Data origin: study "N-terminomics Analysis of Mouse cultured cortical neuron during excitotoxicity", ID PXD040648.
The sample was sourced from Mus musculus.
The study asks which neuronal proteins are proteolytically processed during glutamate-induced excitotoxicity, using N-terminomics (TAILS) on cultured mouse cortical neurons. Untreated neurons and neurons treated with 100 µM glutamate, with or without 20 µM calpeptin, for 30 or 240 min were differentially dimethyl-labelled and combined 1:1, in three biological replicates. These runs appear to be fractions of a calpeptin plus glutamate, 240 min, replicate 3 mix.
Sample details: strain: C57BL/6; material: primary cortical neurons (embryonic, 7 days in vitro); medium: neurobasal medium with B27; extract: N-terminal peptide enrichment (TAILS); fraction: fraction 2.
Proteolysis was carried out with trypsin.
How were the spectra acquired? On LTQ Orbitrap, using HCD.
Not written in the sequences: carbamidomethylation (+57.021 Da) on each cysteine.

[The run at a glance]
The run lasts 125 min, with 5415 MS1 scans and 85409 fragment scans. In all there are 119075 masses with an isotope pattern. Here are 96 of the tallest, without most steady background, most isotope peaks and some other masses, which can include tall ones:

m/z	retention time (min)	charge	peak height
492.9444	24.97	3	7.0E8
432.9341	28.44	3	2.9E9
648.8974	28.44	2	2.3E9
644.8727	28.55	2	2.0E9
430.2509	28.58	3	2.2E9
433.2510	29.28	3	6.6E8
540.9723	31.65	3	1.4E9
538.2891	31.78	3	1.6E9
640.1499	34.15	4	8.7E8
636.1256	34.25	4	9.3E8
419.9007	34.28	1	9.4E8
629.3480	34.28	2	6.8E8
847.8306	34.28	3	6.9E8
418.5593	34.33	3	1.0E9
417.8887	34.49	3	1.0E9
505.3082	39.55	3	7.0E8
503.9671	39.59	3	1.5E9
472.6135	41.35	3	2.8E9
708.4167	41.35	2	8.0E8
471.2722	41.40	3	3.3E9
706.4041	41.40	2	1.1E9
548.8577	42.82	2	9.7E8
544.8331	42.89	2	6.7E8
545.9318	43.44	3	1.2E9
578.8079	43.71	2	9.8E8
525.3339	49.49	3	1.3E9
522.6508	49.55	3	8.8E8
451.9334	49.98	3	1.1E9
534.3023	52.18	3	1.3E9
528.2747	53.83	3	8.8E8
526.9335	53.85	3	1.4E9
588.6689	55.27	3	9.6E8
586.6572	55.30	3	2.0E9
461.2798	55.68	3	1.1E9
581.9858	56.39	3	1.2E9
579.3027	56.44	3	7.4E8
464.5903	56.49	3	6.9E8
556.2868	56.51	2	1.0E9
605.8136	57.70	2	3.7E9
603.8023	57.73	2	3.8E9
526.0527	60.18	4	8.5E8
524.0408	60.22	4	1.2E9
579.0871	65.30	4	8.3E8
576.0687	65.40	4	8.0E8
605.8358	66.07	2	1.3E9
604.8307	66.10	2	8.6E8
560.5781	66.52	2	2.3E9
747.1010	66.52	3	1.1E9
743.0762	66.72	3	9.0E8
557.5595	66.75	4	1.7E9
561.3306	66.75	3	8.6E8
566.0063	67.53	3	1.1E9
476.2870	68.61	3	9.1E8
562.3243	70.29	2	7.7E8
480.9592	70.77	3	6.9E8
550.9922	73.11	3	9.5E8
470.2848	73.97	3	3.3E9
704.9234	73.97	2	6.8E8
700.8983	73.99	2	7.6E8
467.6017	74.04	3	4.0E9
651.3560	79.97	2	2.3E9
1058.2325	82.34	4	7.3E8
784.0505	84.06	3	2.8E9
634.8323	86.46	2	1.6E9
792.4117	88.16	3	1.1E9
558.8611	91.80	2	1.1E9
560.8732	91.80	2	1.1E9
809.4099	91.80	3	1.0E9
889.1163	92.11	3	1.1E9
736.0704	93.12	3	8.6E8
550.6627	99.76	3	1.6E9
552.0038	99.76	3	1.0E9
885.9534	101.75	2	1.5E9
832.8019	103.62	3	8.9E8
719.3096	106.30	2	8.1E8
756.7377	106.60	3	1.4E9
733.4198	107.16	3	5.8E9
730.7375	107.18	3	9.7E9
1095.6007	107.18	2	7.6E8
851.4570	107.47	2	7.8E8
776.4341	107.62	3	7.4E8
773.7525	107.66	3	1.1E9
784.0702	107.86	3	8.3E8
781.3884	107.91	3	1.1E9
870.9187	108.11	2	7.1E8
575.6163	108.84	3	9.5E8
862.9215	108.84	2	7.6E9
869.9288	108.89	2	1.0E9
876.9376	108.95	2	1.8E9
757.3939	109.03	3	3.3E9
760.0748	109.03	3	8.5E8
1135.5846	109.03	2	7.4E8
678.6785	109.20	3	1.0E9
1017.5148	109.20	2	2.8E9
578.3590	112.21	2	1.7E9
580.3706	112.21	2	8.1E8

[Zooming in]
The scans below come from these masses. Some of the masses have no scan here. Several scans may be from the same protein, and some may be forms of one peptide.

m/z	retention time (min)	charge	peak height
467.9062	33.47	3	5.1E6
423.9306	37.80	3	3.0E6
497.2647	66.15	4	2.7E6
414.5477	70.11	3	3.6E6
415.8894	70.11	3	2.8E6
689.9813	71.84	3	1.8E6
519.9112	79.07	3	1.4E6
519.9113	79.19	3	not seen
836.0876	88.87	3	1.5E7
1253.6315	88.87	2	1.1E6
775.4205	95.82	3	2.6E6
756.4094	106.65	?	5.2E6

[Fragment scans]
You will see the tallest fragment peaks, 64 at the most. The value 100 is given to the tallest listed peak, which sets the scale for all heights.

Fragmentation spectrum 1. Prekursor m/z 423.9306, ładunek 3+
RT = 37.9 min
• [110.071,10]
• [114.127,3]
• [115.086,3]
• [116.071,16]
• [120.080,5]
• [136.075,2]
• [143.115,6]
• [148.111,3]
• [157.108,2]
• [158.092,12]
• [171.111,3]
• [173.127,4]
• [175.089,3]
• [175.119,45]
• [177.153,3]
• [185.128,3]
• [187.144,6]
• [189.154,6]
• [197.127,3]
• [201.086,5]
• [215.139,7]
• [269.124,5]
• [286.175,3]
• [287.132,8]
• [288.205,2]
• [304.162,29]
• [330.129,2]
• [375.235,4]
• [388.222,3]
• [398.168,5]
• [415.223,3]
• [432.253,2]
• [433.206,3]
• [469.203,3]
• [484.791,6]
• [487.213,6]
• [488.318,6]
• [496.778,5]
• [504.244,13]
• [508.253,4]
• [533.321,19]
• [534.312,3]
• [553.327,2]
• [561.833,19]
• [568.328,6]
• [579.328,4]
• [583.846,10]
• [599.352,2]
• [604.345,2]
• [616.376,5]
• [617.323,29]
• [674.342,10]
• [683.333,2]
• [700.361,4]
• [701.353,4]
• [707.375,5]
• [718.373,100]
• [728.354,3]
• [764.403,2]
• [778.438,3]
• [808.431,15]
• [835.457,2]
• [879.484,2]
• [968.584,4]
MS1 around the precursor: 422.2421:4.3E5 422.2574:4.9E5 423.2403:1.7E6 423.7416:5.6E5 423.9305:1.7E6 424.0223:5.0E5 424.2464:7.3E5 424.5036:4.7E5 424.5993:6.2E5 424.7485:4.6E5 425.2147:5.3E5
What each peak is: 175.119 = y1 +R, 288.205 = y2 +L, 432.253 = y4 +SG, 579.328 = y5 +F, 707.375 = y6 +Q, 808.431 = y7 +T, 968.584 = y8 +K(me2+4), 484.791 = y8²⁺, 533.321 = y9²⁺ +P, 583.846 = y10²⁺ +T, 157.108 = y1-H2O, 158.092 = y1-NH3, 415.223 = y4-NH3, 177.153 = a2, 120.080 = imm(F)
Call: (me2+4)-ATPK(me2+4)TQFSGLR
Match confidence: probable
From: Lysosomal alpha-mannosidase (Man2b1, O09159)

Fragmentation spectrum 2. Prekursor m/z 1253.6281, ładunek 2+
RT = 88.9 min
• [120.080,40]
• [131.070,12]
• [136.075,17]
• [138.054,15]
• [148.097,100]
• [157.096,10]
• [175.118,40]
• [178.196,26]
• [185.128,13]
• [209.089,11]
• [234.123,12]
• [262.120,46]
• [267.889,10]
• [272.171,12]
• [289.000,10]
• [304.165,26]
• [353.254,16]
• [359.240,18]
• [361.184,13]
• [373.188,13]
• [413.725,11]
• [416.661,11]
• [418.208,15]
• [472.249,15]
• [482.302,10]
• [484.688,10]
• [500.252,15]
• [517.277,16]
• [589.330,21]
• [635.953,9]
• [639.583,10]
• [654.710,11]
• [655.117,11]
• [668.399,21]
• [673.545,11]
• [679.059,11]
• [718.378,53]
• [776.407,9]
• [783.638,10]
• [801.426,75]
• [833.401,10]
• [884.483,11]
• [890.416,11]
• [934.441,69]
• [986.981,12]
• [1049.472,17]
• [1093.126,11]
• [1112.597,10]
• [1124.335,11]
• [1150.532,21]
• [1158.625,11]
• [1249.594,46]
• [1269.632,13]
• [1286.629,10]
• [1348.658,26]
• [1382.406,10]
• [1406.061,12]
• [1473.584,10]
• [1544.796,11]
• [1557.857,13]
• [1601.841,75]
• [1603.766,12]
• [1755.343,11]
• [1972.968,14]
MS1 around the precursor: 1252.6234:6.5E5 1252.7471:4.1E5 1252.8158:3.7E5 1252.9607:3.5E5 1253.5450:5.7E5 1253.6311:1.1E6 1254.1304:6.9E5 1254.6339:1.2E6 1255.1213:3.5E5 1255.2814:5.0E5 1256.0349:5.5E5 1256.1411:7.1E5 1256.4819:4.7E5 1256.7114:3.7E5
What each peak is: none made
Call: none found

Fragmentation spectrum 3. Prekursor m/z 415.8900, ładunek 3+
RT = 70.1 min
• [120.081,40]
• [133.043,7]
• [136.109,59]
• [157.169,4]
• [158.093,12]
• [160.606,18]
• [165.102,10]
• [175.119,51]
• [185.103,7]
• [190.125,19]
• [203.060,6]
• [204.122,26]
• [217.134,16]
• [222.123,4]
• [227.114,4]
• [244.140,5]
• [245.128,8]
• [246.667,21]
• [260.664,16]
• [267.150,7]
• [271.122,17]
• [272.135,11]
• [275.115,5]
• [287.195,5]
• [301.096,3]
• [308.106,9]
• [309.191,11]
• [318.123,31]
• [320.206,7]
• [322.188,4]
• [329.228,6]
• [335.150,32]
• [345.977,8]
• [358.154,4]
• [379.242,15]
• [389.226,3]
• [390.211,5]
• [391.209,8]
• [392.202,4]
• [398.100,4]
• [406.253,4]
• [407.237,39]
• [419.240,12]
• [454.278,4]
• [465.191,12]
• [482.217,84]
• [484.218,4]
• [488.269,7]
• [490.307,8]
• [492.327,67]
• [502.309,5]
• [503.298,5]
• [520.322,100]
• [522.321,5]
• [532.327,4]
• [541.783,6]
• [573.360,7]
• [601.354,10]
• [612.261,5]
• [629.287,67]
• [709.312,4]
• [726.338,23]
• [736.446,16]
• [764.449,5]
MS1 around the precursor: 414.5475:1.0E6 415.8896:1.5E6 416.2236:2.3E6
What each peak is: 175.119 = y1 +R, 335.150 = y2 +C, 482.217 = y3 +F, 629.287 = y4 +F, 726.338 = y5 +P, 541.783 = y8²⁺ +RSL, 320.206 = b2 +(me2+4)-MR, 160.606 = b2²⁺, 407.237 = b3 +S, 204.122 = b3²⁺, 520.322 = b4 +L, 260.664 = b4²⁺, 309.191 = b5²⁺ +P, 764.449 = b6 +F, 158.093 = y1-NH3, 318.123 = y2-NH3, 465.191 = y3-NH3, 612.261 = y4-NH3, 709.312 = y5-NH3, 389.226 = b3-H2O, 390.211 = b3-NH3, 502.309 = b4-H2O, 503.298 = b4-NH3, 136.109 = a1, 379.242 = a3, 492.327 = a4, 736.446 = a6, 217.134 = int(PF-CO), 244.140 = int(RS), 245.128 = int(PF), 308.106 = int(FC), 454.278 = int(RSLP), 120.081 = imm(F), 133.043 = imm(C(cam))
Call: (me2+4)-MRSLPFFCR
Match confidence: probable
From: Riboflavin kinase (Rfk, Q8CFV9)

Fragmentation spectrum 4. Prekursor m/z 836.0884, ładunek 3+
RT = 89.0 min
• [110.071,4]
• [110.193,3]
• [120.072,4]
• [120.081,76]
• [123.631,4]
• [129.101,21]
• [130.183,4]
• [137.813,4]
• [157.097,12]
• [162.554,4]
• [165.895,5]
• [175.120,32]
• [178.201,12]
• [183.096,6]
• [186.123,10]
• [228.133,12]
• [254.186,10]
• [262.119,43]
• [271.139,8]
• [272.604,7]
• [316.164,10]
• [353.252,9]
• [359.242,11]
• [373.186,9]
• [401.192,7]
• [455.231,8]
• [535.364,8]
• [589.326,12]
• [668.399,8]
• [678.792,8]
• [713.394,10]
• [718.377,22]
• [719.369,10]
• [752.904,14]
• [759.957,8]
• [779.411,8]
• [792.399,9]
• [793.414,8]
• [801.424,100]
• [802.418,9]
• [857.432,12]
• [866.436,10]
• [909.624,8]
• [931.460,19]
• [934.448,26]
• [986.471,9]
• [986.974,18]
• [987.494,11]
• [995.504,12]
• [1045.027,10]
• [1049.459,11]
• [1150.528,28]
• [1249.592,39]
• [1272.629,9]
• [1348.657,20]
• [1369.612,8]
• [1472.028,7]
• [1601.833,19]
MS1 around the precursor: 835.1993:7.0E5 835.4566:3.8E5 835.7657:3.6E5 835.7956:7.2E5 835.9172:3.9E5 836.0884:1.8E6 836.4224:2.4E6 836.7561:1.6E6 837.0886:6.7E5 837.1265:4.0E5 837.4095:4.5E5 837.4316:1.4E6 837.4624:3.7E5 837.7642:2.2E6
What each peak is: 175.120 = y1 +R, 359.242 = y3 +LA, 589.326 = y5 +TE, 718.377 = y6 +E, 934.448 = y8 +TD, 1049.459 = y9 +D, 1150.528 = y10 +T, 1249.592 = y11 +V, 1348.657 = y12 +V, 752.904 = y13²⁺ +K(me2), 1601.833 = y14 +P, 801.424 = y14²⁺, 931.460 = y16²⁺ +ME, 995.504 = y17²⁺ +Q, 1045.027 = y18²⁺ +V, 157.097 = b2 +GV, 857.432 = y15-NH3²⁺, 986.471 = y17-H2O²⁺, 986.974 = y17-NH3²⁺, 129.101 = a2, 228.133 = int(VQ), 254.186 = int(PK(me2)), 262.119 = int(FN), 668.399 = int(PK(me2)VVTD), 120.081 = imm(F)
Call: GVFNVQMEPK(me2)VVTDTDETELAR
Match confidence: probable
From: Eukaryotic translation initiation factor 2 subunit 1 (Eif2s1, Q6ZWX6)

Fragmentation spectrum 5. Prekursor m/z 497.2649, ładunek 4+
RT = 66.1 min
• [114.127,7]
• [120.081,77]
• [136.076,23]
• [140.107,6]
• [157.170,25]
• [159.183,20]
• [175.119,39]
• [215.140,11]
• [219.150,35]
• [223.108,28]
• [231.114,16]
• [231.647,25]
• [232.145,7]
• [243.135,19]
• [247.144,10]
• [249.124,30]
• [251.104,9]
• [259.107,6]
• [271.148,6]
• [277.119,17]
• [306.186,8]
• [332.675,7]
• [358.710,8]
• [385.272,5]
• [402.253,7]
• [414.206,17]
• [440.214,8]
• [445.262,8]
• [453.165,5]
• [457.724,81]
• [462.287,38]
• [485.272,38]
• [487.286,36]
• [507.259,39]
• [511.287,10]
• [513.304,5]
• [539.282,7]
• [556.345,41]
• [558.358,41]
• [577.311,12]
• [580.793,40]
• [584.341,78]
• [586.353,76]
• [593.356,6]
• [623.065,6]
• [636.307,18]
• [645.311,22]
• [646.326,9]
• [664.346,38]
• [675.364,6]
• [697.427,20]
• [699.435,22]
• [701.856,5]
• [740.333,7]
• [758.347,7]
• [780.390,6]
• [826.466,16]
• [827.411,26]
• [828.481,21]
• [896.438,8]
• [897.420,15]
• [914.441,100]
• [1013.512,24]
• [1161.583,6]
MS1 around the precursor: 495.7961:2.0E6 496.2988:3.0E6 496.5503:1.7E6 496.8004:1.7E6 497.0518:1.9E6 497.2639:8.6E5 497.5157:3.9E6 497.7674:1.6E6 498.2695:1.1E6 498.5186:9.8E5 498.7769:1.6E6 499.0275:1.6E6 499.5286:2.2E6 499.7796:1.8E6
What each peak is: 175.119 = y1 +R, 462.287 = y3 +MK(me2), 231.647 = y3²⁺, 577.311 = y4 +D, 664.346 = y5 +S, 332.675 = y5²⁺, 827.411 = y6 +Y, 414.206 = y6²⁺, 914.441 = y7 +S, 457.724 = y7²⁺, 1013.512 = y8 +V, 507.259 = y8²⁺, 580.793 = y9²⁺ +F, 645.311 = y10²⁺ +E, 701.856 = y11²⁺ +I, 485.272 = b4, 584.341 = b5 +V, 697.427 = b6 +I, 826.466 = b7 +E, 445.262 = y3-NH3, 896.438 = y7-H2O, 897.420 = y7-NH3, 636.307 = y10-H2O²⁺, 157.170 = a1, 556.345 = a5, 215.140 = int(IE-CO), 219.150 = int(FV-CO), 223.108 = int(SY-CO), 243.135 = int(IE), 247.144 = int(FV), 249.124 = int(EF-CO), 251.104 = int(SY), 259.107 = int(EF-H2O), 277.119 = int(EF), 453.165 = int(SYSD), 120.081 = imm(F), 136.076 = imm(Y)
Call: (me2)-K(me2)NEGVIEFVSYSDMK(me2)R
Match confidence: probable
From: Serine/arginine-rich splicing factor 4 (Srsf4, Q8VE97)

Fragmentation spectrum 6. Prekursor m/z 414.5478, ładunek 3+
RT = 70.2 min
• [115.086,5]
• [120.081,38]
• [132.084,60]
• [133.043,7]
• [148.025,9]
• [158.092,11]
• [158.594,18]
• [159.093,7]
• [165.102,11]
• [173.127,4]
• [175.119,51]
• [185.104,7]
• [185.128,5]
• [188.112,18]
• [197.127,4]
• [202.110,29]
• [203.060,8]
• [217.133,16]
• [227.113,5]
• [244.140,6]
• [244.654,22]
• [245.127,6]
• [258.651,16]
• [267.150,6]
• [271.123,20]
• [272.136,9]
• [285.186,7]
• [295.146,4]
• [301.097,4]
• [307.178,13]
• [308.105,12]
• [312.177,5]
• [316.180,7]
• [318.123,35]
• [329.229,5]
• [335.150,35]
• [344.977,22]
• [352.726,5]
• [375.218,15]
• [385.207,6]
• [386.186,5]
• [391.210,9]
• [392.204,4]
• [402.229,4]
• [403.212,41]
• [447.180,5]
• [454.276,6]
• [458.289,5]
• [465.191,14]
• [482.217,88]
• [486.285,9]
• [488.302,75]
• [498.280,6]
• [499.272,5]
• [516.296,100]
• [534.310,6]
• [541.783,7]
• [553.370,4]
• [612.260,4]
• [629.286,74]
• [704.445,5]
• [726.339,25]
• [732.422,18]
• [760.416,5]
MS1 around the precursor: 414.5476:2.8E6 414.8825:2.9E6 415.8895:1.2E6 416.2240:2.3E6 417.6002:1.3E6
Against scan 3, the neutral mass is about 4.03 Da lighter. The peaks in common include scan 3's y1, y2, y3, y4, y5 and y8²⁺. Shifted by that mass, divided by the ion's charge: scan 3's b2 to 316.180, b2²⁺ to 158.594, b3 to 403.212, b3²⁺ to 202.110, b4 to 516.296.
What each peak is: 175.119 = y1 +R, 335.150 = y2 +C, 482.217 = y3 +F, 629.286 = y4 +F, 726.339 = y5 +P, 541.783 = y8²⁺ +RSL, 316.180 = b2 +(me2)-MR, 158.594 = b2²⁺, 403.212 = b3 +S, 202.110 = b3²⁺, 516.296 = b4 +L, 258.651 = b4²⁺, 307.178 = b5²⁺ +P, 760.416 = b6 +F, 158.092 = y1-NH3, 318.123 = y2-NH3, 465.191 = y3-NH3, 612.260 = y4-NH3, 386.186 = b3-NH3, 499.272 = b4-NH3, 132.084 = a1, 375.218 = a3, 488.302 = a4, 732.422 = a6, 217.133 = int(PF-CO), 244.140 = int(RS), 245.127 = int(PF), 267.150 = int(FF-CO), 295.146 = int(FF), 308.105 = int(FC), 454.276 = int(RSLP), 120.081 = imm(F), 133.043 = imm(C(cam))
Call: (me2)-MRSLPFFCR
Match confidence: probable
From: Riboflavin kinase (Rfk, Q8CFV9)

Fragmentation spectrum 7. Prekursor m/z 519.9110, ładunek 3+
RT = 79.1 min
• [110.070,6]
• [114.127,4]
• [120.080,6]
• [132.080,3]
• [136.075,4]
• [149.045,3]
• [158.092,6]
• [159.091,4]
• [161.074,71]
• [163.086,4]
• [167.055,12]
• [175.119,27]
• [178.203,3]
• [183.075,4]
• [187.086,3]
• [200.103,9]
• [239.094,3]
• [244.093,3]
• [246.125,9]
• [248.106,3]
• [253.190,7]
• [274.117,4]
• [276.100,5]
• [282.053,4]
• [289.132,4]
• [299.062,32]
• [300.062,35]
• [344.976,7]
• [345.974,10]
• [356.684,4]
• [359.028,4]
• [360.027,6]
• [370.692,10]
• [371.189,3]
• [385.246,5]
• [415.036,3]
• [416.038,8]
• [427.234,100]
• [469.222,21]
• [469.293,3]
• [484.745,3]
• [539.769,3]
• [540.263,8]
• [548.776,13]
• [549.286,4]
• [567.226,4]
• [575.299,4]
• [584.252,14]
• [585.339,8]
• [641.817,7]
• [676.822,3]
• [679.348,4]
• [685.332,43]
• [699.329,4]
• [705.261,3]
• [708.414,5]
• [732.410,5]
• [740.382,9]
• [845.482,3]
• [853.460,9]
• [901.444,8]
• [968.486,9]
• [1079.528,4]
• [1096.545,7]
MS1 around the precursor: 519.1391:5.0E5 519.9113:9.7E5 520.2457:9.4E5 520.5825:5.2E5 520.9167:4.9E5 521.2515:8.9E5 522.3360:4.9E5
What each peak is: 175.119 = y1 +R, 469.222 = y3 +YM, 584.252 = y4 +D, 740.382 = y5 +K(me2), 370.692 = y5²⁺, 853.460 = y6 +L, 427.234 = y6²⁺, 968.486 = y7 +D, 484.745 = y7²⁺, 1096.545 = y8 +Q, 548.776 = y8²⁺, 641.817 = y9²⁺ +W, 685.332 = y10²⁺ +S, 276.100 = b2 +(me2)-CS, 705.261 = b5 +WQD, 158.092 = y1-NH3, 289.132 = y2-NH3, 567.226 = y4-NH3, 1079.528 = y8-NH3, 539.769 = y8-H2O²⁺, 540.263 = y8-NH3²⁺, 676.822 = y10-NH3²⁺, 161.074 = a1, 248.106 = a2, 244.093 = int(QD), 246.125 = int(SW-CO), 274.117 = int(SW), 385.246 = int(DLK(me2)), 136.075 = imm(Y), 159.091 = imm(W)
Call: (me2)-CSWQDLK(me2)DYMR
Match confidence: probable
From: Serine/arginine-rich splicing factor 4 (Srsf4, Q8VE97)

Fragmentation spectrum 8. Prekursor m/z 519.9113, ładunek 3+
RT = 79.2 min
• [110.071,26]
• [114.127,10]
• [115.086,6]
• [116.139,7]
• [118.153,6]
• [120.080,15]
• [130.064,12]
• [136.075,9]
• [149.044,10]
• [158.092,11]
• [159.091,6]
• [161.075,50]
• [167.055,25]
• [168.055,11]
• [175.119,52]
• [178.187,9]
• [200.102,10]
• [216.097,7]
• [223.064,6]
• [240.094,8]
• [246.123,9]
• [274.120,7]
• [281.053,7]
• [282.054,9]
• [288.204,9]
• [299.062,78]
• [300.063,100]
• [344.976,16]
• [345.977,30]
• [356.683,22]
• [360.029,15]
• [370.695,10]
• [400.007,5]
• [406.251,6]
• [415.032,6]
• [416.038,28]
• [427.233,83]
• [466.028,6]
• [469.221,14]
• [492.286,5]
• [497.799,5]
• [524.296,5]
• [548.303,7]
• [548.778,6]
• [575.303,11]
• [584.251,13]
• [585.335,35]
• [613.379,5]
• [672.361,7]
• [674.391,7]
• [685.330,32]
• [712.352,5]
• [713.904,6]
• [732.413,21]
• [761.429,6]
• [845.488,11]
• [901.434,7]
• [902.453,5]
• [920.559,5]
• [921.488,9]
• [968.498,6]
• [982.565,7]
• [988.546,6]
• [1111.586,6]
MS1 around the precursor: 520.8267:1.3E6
Same precursor as scan 7 and at about the same time. Shared peaks include scan 7's y1, y3, y4, y5²⁺, y6²⁺, y7, y8²⁺ and y10²⁺.
What each peak is: 175.119 = y1 +R, 469.221 = y3 +YM, 584.251 = y4 +D, 370.695 = y5²⁺ +K(me2), 427.233 = y6²⁺ +L, 968.498 = y7 +D, 548.778 = y8²⁺ +Q, 685.330 = y10²⁺ +SW, 158.092 = y1-NH3, 161.075 = a1, 136.075 = imm(Y), 159.091 = imm(W)
Call: (me2)-CSWQDLK(me2)DYMR
Match confidence: probable
From: Serine/arginine-rich splicing factor 4 (Srsf4, Q8VE97)

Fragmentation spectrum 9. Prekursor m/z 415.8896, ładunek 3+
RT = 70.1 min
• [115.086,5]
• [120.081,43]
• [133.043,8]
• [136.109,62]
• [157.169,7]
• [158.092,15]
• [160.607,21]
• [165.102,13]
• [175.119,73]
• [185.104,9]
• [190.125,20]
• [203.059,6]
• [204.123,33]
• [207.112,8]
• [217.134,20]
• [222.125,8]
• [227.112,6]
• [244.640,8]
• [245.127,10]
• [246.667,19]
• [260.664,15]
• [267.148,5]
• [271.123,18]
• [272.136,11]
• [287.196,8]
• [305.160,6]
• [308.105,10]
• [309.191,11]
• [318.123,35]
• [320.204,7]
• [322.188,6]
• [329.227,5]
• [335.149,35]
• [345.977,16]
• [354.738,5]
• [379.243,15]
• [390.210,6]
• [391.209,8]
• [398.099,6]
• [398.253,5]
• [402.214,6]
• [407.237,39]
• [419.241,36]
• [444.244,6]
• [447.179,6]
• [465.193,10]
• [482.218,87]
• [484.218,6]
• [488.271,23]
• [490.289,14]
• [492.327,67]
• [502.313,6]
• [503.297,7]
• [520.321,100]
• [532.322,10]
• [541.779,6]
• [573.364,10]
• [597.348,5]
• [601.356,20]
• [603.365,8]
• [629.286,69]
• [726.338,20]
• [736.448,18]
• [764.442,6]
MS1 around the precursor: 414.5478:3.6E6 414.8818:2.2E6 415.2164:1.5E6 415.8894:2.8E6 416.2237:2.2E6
Same precursor as scan 3 and at about the same time. Shared peaks include that scan's b5²⁺, b6, y1, y2, y3, y4, y5 and y8²⁺.
What each peak is: 175.119 = y1 +R, 335.149 = y2 +C, 482.218 = y3 +F, 629.286 = y4 +F, 726.338 = y5 +P, 541.779 = y8²⁺ +RSL, 320.204 = b2 +(me2+4)-MR, 160.607 = b2²⁺, 407.237 = b3 +S, 204.123 = b3²⁺, 520.321 = b4 +L, 260.664 = b4²⁺, 309.191 = b5²⁺ +P, 764.442 = b6 +F, 158.092 = y1-NH3, 318.123 = y2-NH3, 465.193 = y3-NH3, 390.210 = b3-NH3, 502.313 = b4-H2O, 503.297 = b4-NH3, 136.109 = a1, 379.243 = a3, 492.327 = a4, 736.448 = a6, 217.134 = int(PF-CO), 245.127 = int(PF), 308.105 = int(FC), 120.081 = imm(F), 133.043 = imm(C(cam))
Call: (me2+4)-MRSLPFFCR
Match confidence: probable
From: Riboflavin kinase (Rfk, Q8CFV9)

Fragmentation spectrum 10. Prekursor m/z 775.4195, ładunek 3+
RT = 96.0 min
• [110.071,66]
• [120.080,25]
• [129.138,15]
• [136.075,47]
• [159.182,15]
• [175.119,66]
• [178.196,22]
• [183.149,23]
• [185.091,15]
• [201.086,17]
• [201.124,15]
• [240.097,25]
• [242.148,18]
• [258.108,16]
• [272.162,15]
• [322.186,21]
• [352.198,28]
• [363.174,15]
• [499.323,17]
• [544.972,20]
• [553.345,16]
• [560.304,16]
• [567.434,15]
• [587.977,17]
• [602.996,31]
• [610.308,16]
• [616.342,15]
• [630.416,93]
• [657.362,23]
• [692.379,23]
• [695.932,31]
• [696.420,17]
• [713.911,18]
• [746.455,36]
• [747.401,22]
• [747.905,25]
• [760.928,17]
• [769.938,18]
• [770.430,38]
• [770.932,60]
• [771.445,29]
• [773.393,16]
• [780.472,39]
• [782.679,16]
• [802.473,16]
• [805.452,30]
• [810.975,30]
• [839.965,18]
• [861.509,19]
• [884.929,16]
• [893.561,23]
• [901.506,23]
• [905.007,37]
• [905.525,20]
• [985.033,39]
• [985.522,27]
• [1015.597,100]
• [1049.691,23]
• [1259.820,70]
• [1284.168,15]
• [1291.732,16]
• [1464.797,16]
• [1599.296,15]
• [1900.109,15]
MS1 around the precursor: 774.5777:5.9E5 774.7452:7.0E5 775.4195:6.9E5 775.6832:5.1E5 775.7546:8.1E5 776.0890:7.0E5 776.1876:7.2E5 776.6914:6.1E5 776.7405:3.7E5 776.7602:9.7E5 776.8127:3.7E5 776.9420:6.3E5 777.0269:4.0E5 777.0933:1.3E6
What each peak is: 175.119 = y1 +R, 553.345 = y5, 780.472 = y7 +NL, 893.561 = y8 +I, 1049.691 = y9 +K(me2), 1259.820 = y11 +PI, 630.416 = y11²⁺, 695.932 = y12²⁺ +M, 746.455 = y13²⁺ +T, 810.975 = y14²⁺ +E, 861.509 = y15²⁺ +T, 905.007 = y16²⁺ +S, 985.033 = y17²⁺ +C, 242.148 = b3 +AGL, 352.198 = y3-NH3, 802.473 = y14-NH3²⁺
Call: AGLNCSTETMPIK(me2)INLIAPPR
Match confidence: probable
From: Eukaryotic translation initiation factor 2 subunit 1 (Eif2s1, Q6ZWX6)

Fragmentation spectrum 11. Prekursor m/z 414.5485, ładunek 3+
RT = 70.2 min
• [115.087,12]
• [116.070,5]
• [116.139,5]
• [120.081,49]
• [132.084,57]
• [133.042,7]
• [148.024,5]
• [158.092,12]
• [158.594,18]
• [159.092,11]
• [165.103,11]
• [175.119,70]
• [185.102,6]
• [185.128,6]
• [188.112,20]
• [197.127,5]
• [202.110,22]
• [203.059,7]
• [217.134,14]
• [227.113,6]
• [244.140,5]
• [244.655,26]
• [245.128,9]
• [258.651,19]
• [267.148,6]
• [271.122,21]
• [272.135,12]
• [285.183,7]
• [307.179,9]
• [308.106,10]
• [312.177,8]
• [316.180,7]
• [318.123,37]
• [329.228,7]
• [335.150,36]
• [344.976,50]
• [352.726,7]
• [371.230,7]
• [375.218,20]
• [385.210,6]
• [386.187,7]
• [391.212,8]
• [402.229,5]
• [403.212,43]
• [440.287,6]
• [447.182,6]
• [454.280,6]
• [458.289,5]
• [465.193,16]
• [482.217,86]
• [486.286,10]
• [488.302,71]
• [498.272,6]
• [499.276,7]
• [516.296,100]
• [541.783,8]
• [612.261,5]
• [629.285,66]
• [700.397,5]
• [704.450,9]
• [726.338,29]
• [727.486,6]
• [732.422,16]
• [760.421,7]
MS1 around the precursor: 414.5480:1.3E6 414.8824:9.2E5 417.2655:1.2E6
The same precursor as scan 6 and at about the same time. The peaks in common include scan 6's b5²⁺, b6, y1, y2, y3, y4, y5 and y8²⁺.
What each peak is: 175.119 = y1 +R, 335.150 = y2 +C, 482.217 = y3 +F, 629.285 = y4 +F, 726.338 = y5 +P, 541.783 = y8²⁺ +RSL, 316.180 = b2 +(me2)-MR, 158.594 = b2²⁺, 403.212 = b3 +S, 202.110 = b3²⁺, 516.296 = b4 +L, 258.651 = b4²⁺, 307.179 = b5²⁺ +P, 760.421 = b6 +F, 158.092 = y1-NH3, 318.123 = y2-NH3, 465.193 = y3-NH3, 612.261 = y4-NH3, 386.187 = b3-NH3, 132.084 = a1, 375.218 = a3, 488.302 = a4, 732.422 = a6, 217.134 = int(PF-CO), 244.140 = int(RS), 245.128 = int(PF), 308.106 = int(FC), 454.280 = int(RSLP), 120.081 = imm(F), 133.042 = imm(C(cam))
Call: (me2)-MRSLPFFCR
Match confidence: probable
From: Riboflavin kinase (Rfk, Q8CFV9)

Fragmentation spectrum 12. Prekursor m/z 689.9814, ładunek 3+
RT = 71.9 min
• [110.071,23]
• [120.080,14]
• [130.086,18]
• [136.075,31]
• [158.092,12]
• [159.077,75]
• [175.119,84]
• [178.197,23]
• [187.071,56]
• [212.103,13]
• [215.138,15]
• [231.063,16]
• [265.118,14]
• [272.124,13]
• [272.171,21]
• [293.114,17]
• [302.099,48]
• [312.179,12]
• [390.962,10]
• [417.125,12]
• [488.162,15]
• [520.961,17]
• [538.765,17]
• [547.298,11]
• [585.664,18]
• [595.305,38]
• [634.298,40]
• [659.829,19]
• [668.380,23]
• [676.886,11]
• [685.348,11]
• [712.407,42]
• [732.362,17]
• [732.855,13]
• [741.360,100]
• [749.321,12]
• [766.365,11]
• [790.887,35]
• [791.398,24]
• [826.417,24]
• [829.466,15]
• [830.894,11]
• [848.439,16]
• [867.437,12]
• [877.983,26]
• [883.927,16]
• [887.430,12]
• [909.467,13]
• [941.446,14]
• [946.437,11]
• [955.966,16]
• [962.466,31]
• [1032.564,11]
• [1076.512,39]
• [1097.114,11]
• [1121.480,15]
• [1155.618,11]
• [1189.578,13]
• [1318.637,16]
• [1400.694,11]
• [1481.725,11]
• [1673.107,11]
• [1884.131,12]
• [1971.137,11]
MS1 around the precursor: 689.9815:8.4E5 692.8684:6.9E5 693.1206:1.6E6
What each peak is: 175.119 = y1 +R, 634.298 = y5, 749.321 = y6 +D, 962.466 = y8 +GK(me2), 1076.512 = y9 +N, 538.765 = y9²⁺, 1189.578 = y10 +L, 595.305 = y10²⁺, 1318.637 = y11 +E, 659.829 = y11²⁺, 1481.725 = y12 +Y, 741.360 = y12²⁺, 790.887 = y13²⁺ +V, 826.417 = y14²⁺ +A, 883.927 = y15²⁺ +D, 941.446 = y16²⁺ +D, 187.071 = b2 +DA, 302.099 = b3 +D, 417.125 = b4 +D, 488.162 = b5 +A, 158.092 = y1-NH3, 887.430 = y7-H2O, 732.362 = y12-H2O²⁺, 732.855 = y12-NH3²⁺, 159.077 = a2, 231.063 = int(DD), 265.118 = int(YE-CO), 293.114 = int(YE), 136.075 = imm(Y)
Call: DADDAVYELNGK(me2)DLCGER
Match confidence: probable
From: Serine/arginine-rich splicing factor 4 (Srsf4, Q8VE97)

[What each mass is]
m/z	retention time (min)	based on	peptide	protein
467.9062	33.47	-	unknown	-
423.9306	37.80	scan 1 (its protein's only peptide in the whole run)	(me2+4)-ATPK(me2+4)TQFSGLR	Man2b1 (rests on one peptide)
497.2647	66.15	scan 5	(me2)-K(me2)NEGVIEFVSYSDMK(me2)R	Srsf4
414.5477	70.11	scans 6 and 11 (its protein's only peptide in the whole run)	(me2)-MRSLPFFCR	Rfk (rests on one peptide)
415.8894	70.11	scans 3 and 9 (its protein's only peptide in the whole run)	(me2+4)-MRSLPFFCR	Rfk (rests on one peptide)
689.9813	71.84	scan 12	DADDAVYELNGK(me2)DLCGER	Srsf4
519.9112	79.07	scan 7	(me2)-CSWQDLK(me2)DYMR	Srsf4
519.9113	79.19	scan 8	(me2)-CSWQDLK(me2)DYMR	Srsf4
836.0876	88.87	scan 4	GVFNVQMEPK(me2)VVTDTDETELAR	Eif2s1
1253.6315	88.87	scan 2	unknown	-
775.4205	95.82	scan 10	AGLNCSTETMPIK(me2)INLIAPPR	Eif2s1
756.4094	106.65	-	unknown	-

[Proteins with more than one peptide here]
- Scans 4 and 10: 2 peptides of Eukaryotic translation initiation factor 2 subunit 1 (Eif2s1, Q6ZWX6). These scans cover residues 214-234 and 267-288 of its 315 residues.
- Scans 5, 7, 8 and 12: 3 peptides of Serine/arginine-rich splicing factor 4 (Srsf4, Q8VE97). These scans cover residues 47-64, 115-125 and 140-155 of its 489 residues.